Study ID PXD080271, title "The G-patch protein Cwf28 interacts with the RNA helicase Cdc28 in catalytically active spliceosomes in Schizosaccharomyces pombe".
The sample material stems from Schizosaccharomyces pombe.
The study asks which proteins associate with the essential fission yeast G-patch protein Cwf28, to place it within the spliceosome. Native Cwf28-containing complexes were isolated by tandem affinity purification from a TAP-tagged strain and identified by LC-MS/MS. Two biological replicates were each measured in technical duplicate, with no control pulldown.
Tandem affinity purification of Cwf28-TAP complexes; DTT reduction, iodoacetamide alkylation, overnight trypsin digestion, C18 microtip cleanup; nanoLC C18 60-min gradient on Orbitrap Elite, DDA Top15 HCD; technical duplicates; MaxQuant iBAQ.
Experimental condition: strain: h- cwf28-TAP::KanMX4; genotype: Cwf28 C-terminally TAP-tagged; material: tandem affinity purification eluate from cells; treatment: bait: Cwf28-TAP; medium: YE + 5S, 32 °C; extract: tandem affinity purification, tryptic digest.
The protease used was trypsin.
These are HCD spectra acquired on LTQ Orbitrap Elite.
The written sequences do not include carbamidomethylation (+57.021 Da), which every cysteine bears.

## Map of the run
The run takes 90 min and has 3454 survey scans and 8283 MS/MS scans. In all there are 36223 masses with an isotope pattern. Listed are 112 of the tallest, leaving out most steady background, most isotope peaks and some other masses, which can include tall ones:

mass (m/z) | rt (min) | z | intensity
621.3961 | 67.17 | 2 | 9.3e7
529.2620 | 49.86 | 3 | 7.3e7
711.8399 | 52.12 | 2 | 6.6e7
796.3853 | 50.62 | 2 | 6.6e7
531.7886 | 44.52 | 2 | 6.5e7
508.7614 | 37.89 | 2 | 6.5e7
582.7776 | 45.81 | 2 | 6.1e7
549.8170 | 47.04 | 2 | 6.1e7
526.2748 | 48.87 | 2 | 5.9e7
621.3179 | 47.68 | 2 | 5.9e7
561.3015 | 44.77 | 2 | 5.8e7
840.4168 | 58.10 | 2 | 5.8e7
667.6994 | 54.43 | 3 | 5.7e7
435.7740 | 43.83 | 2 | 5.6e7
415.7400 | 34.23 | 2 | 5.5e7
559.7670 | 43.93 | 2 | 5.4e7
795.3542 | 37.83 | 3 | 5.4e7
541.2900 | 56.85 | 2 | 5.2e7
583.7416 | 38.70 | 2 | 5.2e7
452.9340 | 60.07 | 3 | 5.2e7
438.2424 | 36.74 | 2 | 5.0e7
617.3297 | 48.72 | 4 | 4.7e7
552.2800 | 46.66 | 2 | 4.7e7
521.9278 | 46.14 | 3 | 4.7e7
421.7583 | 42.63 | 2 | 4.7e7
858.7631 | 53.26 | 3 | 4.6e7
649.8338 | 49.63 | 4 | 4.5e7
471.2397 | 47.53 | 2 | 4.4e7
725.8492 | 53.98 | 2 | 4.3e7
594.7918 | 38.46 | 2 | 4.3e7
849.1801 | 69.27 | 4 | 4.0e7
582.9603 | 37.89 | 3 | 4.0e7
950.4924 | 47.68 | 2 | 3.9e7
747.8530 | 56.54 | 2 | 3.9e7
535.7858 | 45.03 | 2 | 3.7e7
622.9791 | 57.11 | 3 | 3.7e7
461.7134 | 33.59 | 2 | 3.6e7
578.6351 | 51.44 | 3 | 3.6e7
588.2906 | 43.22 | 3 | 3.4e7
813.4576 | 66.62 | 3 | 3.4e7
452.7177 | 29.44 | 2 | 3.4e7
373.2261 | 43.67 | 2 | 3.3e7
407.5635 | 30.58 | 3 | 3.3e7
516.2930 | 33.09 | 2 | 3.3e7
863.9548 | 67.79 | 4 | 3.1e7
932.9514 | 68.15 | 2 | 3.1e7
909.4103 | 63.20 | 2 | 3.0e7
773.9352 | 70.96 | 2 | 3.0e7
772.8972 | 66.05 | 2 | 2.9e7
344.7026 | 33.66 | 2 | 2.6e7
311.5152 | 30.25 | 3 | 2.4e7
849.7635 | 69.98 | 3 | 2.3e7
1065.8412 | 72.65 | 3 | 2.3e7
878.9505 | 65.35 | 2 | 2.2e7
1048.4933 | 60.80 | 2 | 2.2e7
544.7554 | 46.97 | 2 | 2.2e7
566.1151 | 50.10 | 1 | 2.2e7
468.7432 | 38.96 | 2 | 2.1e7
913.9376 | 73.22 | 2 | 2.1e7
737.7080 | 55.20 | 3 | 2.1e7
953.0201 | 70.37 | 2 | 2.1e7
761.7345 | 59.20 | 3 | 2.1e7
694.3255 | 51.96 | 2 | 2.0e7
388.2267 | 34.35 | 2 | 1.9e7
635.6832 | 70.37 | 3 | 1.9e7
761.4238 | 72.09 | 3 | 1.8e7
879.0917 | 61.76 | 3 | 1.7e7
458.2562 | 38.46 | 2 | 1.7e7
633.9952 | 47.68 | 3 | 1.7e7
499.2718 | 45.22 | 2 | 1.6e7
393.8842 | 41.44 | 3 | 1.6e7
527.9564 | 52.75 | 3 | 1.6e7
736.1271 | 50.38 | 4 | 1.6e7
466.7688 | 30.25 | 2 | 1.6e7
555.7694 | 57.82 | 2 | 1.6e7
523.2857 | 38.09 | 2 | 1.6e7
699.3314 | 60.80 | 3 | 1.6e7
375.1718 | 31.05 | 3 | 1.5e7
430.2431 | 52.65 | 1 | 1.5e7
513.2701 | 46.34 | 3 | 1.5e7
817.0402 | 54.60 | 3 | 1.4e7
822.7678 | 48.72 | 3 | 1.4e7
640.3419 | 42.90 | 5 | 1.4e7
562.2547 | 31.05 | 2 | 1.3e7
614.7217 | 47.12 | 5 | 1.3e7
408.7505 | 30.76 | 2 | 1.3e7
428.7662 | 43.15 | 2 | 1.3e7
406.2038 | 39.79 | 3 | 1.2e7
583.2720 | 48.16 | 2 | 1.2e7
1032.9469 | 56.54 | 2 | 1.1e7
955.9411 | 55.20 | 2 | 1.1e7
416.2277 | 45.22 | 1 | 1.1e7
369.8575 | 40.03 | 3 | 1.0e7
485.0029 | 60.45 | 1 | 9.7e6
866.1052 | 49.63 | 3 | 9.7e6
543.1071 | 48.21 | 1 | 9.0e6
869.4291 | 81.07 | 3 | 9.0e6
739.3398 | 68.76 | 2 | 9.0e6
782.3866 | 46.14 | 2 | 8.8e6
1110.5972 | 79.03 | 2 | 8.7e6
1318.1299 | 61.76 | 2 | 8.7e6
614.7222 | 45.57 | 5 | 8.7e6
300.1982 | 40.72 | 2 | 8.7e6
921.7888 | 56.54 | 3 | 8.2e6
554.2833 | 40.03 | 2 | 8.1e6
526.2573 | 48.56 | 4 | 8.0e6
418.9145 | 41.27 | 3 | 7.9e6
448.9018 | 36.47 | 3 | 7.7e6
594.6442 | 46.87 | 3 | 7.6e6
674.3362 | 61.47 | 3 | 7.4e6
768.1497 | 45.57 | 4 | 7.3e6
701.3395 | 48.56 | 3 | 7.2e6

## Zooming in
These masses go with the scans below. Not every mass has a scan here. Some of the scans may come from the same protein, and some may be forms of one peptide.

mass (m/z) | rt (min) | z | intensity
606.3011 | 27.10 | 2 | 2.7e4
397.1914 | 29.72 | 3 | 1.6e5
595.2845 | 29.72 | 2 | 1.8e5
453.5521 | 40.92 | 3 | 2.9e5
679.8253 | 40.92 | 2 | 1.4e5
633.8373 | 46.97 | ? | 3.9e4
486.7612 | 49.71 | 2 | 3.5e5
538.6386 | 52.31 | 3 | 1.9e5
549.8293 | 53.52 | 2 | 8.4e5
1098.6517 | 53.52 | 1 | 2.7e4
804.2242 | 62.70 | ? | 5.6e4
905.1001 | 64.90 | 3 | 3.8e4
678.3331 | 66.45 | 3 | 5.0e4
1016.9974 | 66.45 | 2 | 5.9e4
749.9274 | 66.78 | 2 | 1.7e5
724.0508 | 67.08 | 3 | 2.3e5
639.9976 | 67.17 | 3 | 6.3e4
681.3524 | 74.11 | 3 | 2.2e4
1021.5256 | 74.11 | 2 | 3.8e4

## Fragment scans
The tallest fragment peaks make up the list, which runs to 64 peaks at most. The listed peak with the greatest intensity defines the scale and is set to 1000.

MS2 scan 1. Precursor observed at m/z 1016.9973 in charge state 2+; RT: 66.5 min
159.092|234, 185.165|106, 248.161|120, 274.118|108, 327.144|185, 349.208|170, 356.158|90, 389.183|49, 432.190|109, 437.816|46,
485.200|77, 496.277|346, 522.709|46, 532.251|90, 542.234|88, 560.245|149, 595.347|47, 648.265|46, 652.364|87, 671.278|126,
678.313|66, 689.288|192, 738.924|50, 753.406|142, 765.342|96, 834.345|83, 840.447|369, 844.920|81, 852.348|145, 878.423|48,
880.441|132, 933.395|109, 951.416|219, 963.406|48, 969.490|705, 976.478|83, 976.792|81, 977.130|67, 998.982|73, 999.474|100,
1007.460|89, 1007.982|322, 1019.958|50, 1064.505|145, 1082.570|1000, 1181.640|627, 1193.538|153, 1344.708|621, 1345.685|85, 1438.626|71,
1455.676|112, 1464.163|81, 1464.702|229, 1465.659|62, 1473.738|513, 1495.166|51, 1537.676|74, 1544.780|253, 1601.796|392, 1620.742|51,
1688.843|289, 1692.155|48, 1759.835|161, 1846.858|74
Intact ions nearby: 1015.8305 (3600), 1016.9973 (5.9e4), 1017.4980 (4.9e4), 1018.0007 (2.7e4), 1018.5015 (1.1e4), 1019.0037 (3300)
Sequence: WSASGAEYVIESTGVFTTK (confidence 98%)
Peak annotations:
ion	m/z
imm W	159.092
y2	248.161
b2	274.118
b3-H2O	327.144
y3	349.208
b4	432.190
y4	496.277
a6	532.251
b6-H2O	542.234
b6	560.245
y5	595.347
y6	652.364
b7-H2O	671.278
b7	689.288
y7	753.406
b8-H2O	834.345
y8	840.447
y16++	844.920
b8	852.348
y17++	880.441
b9-H2O	933.395
b9	951.416
y9	969.490
precursor-H2O++	1007.982
b10	1064.505
y10	1082.570
y11	1181.640
b11	1193.538
y12	1344.708
b14	1438.626
y13	1473.738
y14	1544.780
y15	1601.796
y16	1688.843

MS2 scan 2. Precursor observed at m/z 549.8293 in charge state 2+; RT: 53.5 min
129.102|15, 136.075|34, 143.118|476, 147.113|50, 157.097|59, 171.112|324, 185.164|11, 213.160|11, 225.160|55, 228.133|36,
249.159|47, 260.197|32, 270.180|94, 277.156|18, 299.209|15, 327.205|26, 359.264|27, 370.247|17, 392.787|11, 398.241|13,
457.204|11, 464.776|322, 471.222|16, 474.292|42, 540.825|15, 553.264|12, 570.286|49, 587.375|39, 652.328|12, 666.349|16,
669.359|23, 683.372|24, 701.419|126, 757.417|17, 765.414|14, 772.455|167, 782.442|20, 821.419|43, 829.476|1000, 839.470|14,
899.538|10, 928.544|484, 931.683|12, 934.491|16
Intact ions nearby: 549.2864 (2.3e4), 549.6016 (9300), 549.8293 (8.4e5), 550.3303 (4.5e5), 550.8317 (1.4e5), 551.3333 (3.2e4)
Sequence: GIVGANLDVIK (confidence 99%)
Peak annotations:
ion	m/z
y1-H2O	129.102
a2	143.118
y1	147.113
internal VG	157.097
b2	171.112
internal IV-CO	185.164
internal IV	213.160
internal NL	228.133
y2	260.197
b3	270.180
a4	299.209
b4	327.205
y3	359.264
a5	370.247
b5	398.241
y9++	464.776
y4	474.292
precursor-H2O++	540.825
y5	587.375
y6	701.419
y7	772.455
y8	829.476
y9	928.544

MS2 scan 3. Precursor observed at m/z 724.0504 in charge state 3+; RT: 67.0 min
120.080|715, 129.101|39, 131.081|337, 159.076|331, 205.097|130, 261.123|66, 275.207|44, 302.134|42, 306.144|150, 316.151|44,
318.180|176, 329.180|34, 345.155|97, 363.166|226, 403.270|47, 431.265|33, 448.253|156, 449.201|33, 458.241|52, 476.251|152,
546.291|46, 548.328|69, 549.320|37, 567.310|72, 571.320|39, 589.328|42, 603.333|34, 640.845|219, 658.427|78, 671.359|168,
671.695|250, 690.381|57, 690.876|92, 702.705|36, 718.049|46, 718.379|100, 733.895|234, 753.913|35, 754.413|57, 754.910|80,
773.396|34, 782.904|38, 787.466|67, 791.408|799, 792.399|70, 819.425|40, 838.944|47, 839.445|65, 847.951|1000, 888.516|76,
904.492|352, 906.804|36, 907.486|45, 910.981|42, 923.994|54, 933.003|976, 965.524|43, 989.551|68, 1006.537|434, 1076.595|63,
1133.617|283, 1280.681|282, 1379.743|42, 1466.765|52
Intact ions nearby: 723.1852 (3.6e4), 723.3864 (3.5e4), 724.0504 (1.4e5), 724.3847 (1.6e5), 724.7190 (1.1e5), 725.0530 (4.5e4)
Sequence: SAFGLLDSVFGSTTEAAQLKK (confidence 99%)
Peak annotations:
ion	m/z
imm F	120.080
y1-H2O	129.101
a2	131.081
b2	159.076
internal FG	205.097
y2	275.207
internal DSV	302.134
b3	306.144
internal LDS	316.151
internal FGL	318.180
b4-H2O	345.155
b4	363.166
internal FGLL	431.265
a5	448.253
internal DSVF	449.201
b5-H2O	458.241
b5	476.251
y11++	567.310
b6-H2O	571.320
b6	589.328
y12++	640.845
y6	658.427
y19+++	671.359
y19+++ isotope	671.695
y13++	690.381
precursor-H2O+++	718.049
precursor-NH3+++	718.379
y14++	733.895
y15-NH3++	782.904
y7	787.466
y16-H2O++	838.944
y16-NH3++	839.445
y16++	847.951
y8	888.516
y17++	904.492
y18-H2O++	923.994
y18++	933.003
y9	989.551
y19++	1006.537
y10	1076.595
y11	1133.617
y12	1280.681
y13	1379.743

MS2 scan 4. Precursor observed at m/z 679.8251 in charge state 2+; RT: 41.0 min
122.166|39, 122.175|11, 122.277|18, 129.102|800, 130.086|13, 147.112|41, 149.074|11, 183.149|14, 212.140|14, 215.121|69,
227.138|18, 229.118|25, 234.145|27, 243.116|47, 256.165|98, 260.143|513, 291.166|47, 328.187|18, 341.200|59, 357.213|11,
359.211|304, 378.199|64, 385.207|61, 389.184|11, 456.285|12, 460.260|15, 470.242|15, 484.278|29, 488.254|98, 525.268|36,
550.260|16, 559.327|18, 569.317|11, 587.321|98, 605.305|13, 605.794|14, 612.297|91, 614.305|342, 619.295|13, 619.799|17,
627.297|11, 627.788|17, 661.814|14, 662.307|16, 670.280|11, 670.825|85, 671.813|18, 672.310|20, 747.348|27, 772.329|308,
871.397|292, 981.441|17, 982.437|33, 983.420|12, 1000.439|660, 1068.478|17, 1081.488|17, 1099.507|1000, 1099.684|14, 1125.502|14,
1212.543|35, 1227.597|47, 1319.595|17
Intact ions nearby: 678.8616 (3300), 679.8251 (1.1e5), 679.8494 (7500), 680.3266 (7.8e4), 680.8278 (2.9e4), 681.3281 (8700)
Sequence: MKVEVCSFSGSK (confidence 99%)
Peak annotations:
ion	m/z
y1-H2O	129.102
y1-NH3	130.086
y1	147.112
internal VE	229.118
y2	234.145
b2-NH3	243.116
b2	260.143
y3	291.166
internal VEV	328.187
b3-H2O	341.200
internal KVE	357.213
b3	359.211
y4	378.199
a4	460.260
b4-H2O	470.242
b4	488.254
y5	525.268
y10++	550.260
a5	559.327
b5-H2O	569.317
b5	587.321
y11-H2O++	605.305
y11-NH3++	605.794
y6	612.297
y11++	614.305
precursor-H2O++	670.825
b6	747.348
y7	772.329
y8	871.397
b8	981.441
y9-H2O	982.437
y9-NH3	983.420
y9	1000.439
b9	1068.478
y10-H2O	1081.488
y10	1099.507
b10	1125.502
b11	1212.543
y11	1227.597

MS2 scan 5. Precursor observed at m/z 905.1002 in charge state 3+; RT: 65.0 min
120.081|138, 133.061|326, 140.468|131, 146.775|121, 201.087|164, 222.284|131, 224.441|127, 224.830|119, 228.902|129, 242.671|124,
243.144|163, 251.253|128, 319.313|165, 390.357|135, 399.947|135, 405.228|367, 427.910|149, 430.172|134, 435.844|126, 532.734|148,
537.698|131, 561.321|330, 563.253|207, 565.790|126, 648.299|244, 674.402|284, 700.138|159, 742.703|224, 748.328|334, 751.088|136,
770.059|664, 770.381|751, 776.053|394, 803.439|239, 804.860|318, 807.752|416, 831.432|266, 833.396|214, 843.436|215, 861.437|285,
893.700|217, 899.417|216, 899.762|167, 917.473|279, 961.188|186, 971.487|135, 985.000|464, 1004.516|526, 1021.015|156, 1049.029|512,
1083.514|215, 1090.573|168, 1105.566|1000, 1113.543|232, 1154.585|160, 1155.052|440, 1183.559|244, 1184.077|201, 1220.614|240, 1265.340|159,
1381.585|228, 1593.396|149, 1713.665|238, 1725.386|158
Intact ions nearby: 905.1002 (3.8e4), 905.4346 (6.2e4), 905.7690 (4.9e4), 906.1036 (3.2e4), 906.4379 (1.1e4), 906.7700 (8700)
Sequence: EAFSLFDRDQDGNITSNELGVVMR (confidence 99%)
Peak annotations:
ion	m/z
imm F	120.081
b2	201.087
y3	405.228
b9-NH3++	532.734
y5	561.321
y6	674.402
b13++	748.328
y7	803.439
b14++	804.860
precursor-NH3+++	899.417
y8	917.473
y9	1004.516
y19++	1083.514
y10	1105.566
b21++	1155.052
y21++	1183.559
b12	1381.585

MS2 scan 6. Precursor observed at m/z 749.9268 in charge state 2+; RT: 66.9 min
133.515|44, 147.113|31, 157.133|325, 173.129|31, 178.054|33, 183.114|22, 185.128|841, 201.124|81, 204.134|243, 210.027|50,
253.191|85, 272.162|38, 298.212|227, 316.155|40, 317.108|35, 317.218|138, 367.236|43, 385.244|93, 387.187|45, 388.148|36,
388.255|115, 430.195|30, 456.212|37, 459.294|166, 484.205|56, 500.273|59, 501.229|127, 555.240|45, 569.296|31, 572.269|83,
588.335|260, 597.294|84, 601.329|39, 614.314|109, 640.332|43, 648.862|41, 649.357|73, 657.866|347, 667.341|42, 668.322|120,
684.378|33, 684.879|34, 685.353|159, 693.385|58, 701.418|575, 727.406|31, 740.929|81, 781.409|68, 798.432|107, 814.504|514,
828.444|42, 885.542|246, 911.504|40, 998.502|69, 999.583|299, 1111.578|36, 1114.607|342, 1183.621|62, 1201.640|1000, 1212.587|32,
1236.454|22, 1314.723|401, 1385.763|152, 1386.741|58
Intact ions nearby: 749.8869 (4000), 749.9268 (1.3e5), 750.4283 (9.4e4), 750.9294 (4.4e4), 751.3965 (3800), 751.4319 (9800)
Sequence: IALSDNAIIEAALGK (confidence 99%)
Peak annotations:
ion	m/z
y1	147.113
a2	157.133
internal LS-CO	173.129
internal LS-H2O	183.114
b2	185.128
internal LS	201.124
y2	204.134
internal ALS	272.162
b3	298.212
internal SDN	317.108
y3	317.218
b4-H2O	367.236
b4	385.244
internal ALSD	387.187
internal SDNA	388.148
y4	388.255
internal LSDN	430.195
y5	459.294
b5	500.273
y6	588.335
y12++	601.329
b6	614.314
y13-H2O++	648.862
y13-NH3++	649.357
y13++	657.866
b7-H2O	667.341
b7-NH3	668.322
y14-H2O++	684.378
y14-H2O++ isotope	684.879
b7	685.353
y14++	693.385
y7	701.418
precursor-H2O++	740.929
b8-NH3	781.409
b8	798.432
y8	814.504
y9	885.542
y10	999.583
y11	1114.607
y12-H2O	1183.621
y12	1201.640
y13	1314.723
y14	1385.763

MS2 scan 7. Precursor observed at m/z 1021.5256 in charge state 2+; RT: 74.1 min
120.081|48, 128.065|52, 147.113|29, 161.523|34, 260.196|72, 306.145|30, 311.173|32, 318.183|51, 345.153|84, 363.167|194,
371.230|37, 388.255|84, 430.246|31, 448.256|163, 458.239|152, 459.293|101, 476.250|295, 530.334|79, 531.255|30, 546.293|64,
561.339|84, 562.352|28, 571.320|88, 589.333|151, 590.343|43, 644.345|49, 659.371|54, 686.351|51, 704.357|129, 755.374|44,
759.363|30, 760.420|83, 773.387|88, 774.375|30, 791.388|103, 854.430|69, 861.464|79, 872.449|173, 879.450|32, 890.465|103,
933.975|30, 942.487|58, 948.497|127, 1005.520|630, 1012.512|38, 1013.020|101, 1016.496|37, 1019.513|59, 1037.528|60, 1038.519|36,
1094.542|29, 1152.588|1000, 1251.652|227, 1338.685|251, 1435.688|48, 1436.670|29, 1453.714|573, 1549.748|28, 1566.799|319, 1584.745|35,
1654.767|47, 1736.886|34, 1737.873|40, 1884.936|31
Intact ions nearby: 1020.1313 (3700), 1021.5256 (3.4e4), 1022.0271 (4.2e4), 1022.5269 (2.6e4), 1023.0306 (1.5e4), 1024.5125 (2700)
Against scan 3, the neutral mass is about 128.09 Da lighter. The peaks in common include that scan's b3, b4, b5 and b6. Shifted by that mass: scan 3's y2 to 147.113 (y1 here), y6 to 530.334 (y5 here), y7 to 659.371 (y6 here), y8 to 760.420 (y7 here), y9 to 861.464 (y8 here).
Sequence: SAFGLLDSVFGSTTEAAQLK (confidence 99%)
Peak annotations:
ion	m/z
imm F	120.081
y1	147.113
y2	260.196
b3	306.145
internal FGL	318.183
b4-H2O	345.153
b4	363.167
y3-NH3	371.230
y3	388.255
a5	448.256
b5-H2O	458.239
y4	459.293
b5	476.250
y5	530.334
a6	561.339
b6-H2O	571.320
b6	589.333
y6	659.371
b7-H2O	686.351
b7	704.357
y7	760.420
b8-H2O	773.387
b8	791.388
y8	861.464
b9-H2O	872.449
b9	890.465
y18-NH3++	933.975
y18++	942.487
y9	948.497
y10	1005.520
precursor-H2O++	1012.512
precursor-NH3++	1013.020
b10-H2O	1019.513
b10	1037.528
b11	1094.542
y11	1152.588
y12	1251.652
y13	1338.685
y14-H2O	1435.688
y14-NH3	1436.670
y14	1453.714
y15	1566.799
y17	1736.886

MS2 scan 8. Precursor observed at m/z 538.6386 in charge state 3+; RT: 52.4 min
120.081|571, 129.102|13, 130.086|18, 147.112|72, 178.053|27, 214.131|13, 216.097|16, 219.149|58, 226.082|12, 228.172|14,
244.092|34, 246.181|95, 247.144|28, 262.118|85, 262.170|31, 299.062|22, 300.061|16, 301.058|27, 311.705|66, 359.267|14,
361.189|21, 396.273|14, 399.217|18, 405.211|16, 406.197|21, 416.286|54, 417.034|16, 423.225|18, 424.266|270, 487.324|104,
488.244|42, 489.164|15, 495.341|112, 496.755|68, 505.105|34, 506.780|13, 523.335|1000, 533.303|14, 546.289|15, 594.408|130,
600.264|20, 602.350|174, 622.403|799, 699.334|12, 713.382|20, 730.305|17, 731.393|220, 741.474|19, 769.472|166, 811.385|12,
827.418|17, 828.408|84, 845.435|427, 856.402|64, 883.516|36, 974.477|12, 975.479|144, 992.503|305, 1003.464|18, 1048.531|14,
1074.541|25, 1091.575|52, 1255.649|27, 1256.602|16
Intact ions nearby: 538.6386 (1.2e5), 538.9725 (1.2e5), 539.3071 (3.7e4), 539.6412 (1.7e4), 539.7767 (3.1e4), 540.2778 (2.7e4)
Sequence: RGPLVVFNEDAGIVK (confidence 99%)
Peak annotations:
ion	m/z
imm F	120.081
y1-H2O	129.102
y1-NH3	130.086
y1	147.112
b2	214.131
internal NE-CO	216.097
internal VF-CO	219.149
internal NE-H2O	226.082
y2-H2O	228.172
internal NE	244.092
y2	246.181
internal VF	247.144
internal FN	262.118
b5++	262.170
b6++	311.705
y3	359.267
internal VFN	361.189
a4	396.273
y4	416.286
y8++	423.225
b4	424.266
y5	487.324
y9-NH3++	488.244
a5	495.341
y9++	496.755
b9++	506.780
b5	523.335
y10++	546.289
a6	594.408
y6	602.350
b6	622.403
y7-H2O	713.382
y7	731.393
a7	741.474
b7	769.472
y8-H2O	827.418
y8-NH3	828.408
y8	845.435
b8	883.516
y9-NH3	975.479
y9	992.503
y10-NH3	1074.541
y10	1091.575
b12	1255.649

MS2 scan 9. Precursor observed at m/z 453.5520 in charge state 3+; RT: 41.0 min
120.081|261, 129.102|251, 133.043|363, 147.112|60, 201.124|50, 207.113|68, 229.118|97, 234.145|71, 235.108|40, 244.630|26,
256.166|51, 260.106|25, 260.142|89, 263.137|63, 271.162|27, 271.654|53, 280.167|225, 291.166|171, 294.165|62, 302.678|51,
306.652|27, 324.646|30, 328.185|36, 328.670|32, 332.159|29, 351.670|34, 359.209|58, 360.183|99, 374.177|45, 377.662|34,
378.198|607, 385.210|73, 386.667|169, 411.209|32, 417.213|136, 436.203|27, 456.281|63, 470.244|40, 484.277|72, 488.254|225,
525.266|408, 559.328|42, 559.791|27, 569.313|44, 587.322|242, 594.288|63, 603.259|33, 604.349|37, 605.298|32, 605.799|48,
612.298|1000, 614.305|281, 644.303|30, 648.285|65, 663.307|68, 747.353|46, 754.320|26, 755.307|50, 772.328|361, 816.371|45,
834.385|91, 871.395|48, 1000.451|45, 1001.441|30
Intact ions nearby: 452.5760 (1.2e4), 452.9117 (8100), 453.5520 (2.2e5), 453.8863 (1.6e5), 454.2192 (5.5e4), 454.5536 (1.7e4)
The same neutral mass as scan 4, in a different charge state and at about the same time. Shared peaks include scan 4's y2, y3, y4, y5, y6, y7, y8 and y11++.
Sequence: MKVEVCSFSGSK (confidence 99%)
Peak annotations:
ion	m/z
imm F	120.081
y1-H2O	129.102
imm C(cam)	133.043
y1	147.112
internal VE-CO	201.124
internal SF-CO	207.113
internal VE	229.118
y2	234.145
internal SF	235.108
b4++	244.630
internal VC	260.106
b2	260.142
y5++	263.137
y3	291.166
b5++	294.165
y6++	306.652
internal VEV	328.185
b3	359.209
b6++	374.177
y7-H2O++	377.662
y4	378.198
y7++	386.667
y8++	436.203
internal KVEV	456.281
b4-H2O	470.244
b4	488.254
y5	525.266
a5	559.328
b5-H2O	569.313
b5	587.322
y6-H2O	594.288
y11-H2O++	605.298
y6	612.298
y11++	614.305
b6	747.353
y7-H2O	754.320
y7-NH3	755.307
y7	772.328
b7-H2O	816.371
b7	834.385
y8	871.395

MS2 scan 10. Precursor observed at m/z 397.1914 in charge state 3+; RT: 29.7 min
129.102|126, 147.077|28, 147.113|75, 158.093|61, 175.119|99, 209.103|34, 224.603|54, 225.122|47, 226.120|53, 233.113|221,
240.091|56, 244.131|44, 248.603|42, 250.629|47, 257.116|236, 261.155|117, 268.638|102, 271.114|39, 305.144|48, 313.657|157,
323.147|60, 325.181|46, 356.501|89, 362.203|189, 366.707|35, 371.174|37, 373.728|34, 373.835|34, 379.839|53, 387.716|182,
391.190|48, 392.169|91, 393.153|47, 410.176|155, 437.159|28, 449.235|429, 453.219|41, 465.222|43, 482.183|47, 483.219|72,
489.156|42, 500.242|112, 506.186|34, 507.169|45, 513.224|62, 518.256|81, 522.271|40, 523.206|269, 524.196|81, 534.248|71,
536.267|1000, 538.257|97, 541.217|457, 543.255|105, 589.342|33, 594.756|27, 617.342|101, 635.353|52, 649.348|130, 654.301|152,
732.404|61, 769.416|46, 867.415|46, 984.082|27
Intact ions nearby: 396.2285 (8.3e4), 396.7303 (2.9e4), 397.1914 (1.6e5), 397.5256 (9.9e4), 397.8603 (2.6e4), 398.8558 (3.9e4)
Sequence: NAHSMLSSTNK (confidence 99%)
Peak annotations:
ion	m/z
y1-H2O	129.102
y1	147.113
a2	158.093
internal AH	209.103
y4++	225.122
y2-NH3	244.131
y2	261.155
y5++	268.638
b5++	271.114
b3	323.147
y6++	325.181
y3	362.203
b7++	371.174
precursor-H2O+++	391.190
b4-H2O	392.169
b4-NH3	393.153
b4	410.176
y4	449.235
b10-H2O++	513.224
y5-H2O	518.256
b5-H2O	523.206
b5-NH3	524.196
y5	536.267
y10++	538.257
b5	541.217
y6	649.348
b6	654.301
y8	867.415

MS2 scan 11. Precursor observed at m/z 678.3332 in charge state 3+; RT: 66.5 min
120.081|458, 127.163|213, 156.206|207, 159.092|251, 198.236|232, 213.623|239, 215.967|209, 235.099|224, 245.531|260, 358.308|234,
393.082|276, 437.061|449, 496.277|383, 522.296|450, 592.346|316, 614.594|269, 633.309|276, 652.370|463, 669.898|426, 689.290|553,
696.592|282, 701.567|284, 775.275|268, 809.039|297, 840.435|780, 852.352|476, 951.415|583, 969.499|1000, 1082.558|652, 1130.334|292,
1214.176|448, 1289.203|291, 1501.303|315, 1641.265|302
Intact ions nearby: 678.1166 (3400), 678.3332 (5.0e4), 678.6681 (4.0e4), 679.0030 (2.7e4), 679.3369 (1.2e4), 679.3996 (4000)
The same neutral mass as scan 1, in a different charge state and at about the same time. Recurring here: that scan's b7, b8, b9, y4, y6, y8, y9 and y10.
Sequence: WSASGAEYVIESTGVFTTK (confidence 90%)
Peak annotations:
ion	m/z
imm F	120.081
imm W	159.092
y4	496.277
y6	652.370
b7	689.290
y8	840.435
b8	852.352
b9	951.415
y9	969.499
y10	1082.558

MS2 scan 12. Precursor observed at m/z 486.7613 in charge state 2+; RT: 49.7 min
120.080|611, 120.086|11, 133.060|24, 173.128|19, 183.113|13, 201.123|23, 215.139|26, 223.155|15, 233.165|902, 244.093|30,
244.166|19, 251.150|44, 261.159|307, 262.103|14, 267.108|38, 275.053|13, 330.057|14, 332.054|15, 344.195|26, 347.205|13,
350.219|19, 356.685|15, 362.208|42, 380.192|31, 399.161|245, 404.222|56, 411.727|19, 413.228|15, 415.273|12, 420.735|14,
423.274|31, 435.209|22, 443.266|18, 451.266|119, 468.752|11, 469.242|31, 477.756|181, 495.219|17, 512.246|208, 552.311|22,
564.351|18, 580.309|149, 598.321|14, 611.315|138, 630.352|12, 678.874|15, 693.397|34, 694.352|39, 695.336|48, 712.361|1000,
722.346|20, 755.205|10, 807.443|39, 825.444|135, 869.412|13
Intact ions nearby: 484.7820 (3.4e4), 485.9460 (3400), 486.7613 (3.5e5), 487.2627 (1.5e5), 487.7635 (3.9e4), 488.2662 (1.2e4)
Sequence: FLTVLHEN (confidence 99%)
Peak annotations:
ion	m/z
imm F	120.080
y1	133.060
internal TV-CO	173.128
internal TV-H2O	183.113
internal TV	201.123
internal LT	215.139
internal LH-CO	223.155
a2	233.165
y2-H2O	244.093
internal LH	251.150
b2	261.159
y2	262.103
internal HE	267.108
b3-H2O	344.195
b6-H2O++	347.205
internal VLH	350.219
y6++	356.685
b3	362.208
internal LHE	380.192
y3	399.161
y7-H2O++	404.222
b7-H2O++	411.727
y7++	413.228
b7++	420.735
b4-H2O	443.266
internal TVLH	451.266
precursor-H2O++	477.756
y4-NH3	495.219
y4	512.246
y5	611.315
y6-H2O	694.352
y6-NH3	695.336
y6	712.361
y7	825.444

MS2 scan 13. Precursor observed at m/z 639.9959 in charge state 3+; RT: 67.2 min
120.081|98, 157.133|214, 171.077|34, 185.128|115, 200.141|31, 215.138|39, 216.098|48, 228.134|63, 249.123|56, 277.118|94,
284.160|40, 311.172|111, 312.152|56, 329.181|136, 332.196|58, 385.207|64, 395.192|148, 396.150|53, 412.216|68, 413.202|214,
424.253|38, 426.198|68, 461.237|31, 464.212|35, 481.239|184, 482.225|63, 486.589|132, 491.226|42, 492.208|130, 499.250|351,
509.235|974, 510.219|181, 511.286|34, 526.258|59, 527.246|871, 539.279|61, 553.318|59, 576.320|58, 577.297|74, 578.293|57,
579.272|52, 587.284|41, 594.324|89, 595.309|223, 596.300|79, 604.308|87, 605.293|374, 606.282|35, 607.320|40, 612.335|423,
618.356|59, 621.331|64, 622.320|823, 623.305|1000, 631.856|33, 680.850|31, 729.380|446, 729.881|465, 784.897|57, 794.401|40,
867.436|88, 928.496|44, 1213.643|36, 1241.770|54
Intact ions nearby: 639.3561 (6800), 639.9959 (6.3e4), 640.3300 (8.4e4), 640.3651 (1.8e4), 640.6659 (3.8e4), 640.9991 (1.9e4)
Sequence: AIFEPFGDIEFVHLQR (confidence 90%)
Peak annotations:
ion	m/z
imm F	120.081
a2	157.133
b2	185.128
b3	332.196
b4	461.237
y4	553.318
y10++	607.320
y11++	680.850
y12++	729.380
y12++ isotope	729.881
y13-H2O++	784.897
y14++	867.436
y7	928.496
y10	1213.643

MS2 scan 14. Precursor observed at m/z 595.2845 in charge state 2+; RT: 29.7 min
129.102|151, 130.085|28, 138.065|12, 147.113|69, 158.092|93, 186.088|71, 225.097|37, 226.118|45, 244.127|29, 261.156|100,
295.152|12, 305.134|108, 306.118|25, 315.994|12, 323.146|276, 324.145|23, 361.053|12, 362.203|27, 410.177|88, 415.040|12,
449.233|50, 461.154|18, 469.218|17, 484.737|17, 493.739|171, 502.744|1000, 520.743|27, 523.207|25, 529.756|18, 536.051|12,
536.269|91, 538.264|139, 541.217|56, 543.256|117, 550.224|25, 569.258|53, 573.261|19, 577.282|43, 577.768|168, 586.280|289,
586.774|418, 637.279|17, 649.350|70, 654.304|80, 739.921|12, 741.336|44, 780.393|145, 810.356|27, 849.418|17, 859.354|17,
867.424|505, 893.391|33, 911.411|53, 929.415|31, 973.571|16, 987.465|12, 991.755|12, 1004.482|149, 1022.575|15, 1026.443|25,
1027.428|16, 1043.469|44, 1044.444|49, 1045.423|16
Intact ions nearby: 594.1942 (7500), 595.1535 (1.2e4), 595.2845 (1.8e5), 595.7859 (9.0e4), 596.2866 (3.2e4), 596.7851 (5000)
Same neutral mass as scan 10, at another charge and at about the same time. The peaks in common include that scan's y1, y2, y3, y4, y5, y6, y8 and y10++.
Sequence: NAHSMLSSTNK (confidence 99%)
Peak annotations:
ion	m/z
y1-H2O	129.102
y1-NH3	130.085
y1	147.113
a2	158.092
b2	186.088
internal HS	225.097
y2-NH3	244.127
y2	261.156
a3	295.152
b3-H2O	305.134
b3-NH3	306.118
b3	323.146
y3	362.203
b4	410.177
y4	449.233
y9-H2O++	493.739
y9++	502.744
b5-H2O	523.207
y10-NH3++	529.756
y5	536.269
y10++	538.264
b5	541.217
precursor-H2O++	586.280
precursor-NH3++	586.774
b6-NH3	637.279
y6	649.350
b6	654.304
b7	741.336
y7	780.393
b8-H2O	810.356
y8-H2O	849.418
y8	867.424
b9-H2O	911.411
b9	929.415
y9-NH3	987.465
y9	1004.482

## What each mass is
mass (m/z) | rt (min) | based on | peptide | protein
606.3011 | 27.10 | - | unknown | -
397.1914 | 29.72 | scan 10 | NAHSMLSSTNK | sap145
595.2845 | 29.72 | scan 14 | NAHSMLSSTNK | sap145
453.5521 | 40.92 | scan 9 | MKVEVCSFSGSK | rpl2401 (or a close relative)
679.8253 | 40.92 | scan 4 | MKVEVCSFSGSK | rpl2401 (or a close relative)
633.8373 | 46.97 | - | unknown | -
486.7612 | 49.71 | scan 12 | FLTVLHEN | rpl402
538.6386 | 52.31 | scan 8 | RGPLVVFNEDAGIVK | rpl402
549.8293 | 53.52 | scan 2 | GIVGANLDVIK | rpl2401 (or a close relative)
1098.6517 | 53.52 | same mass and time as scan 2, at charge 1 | GIVGANLDVIK | rpl2401 (or a close relative)
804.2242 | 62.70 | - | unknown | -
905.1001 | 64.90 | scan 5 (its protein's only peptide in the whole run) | EAFSLFDRDQDGNITSNELGVVMR | cam1 (rests on one peptide)
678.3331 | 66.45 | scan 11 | WSASGAEYVIESTGVFTTK | gpd3
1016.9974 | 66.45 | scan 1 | WSASGAEYVIESTGVFTTK | gpd3
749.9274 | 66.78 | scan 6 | IALSDNAIIEAALGK | rpl701
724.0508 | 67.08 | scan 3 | SAFGLLDSVFGSTTEAAQLKK | rpl402
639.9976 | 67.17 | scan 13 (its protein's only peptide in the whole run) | AIFEPFGDIEFVHLQR | rsd1 (rests on one peptide)
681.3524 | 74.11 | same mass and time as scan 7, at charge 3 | SAFGLLDSVFGSTTEAAQLK | rpl402
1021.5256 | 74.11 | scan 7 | SAFGLLDSVFGSTTEAAQLK | rpl402

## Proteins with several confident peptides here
- Scans 2, 4 and 9: 2 peptides of Large ribosomal subunit protein eL24A (rpl2401, Q92354). These scans cover residues 1-12 and 81-91 of its 149 residues. Each could also come from a close relative.
- Scans 3, 7, 8 and 12: 4 peptides of Large ribosomal subunit protein uL4A (rpl402, P35679). These scans cover residues 205-219, 255-275 and 356-363 of its 363 residues.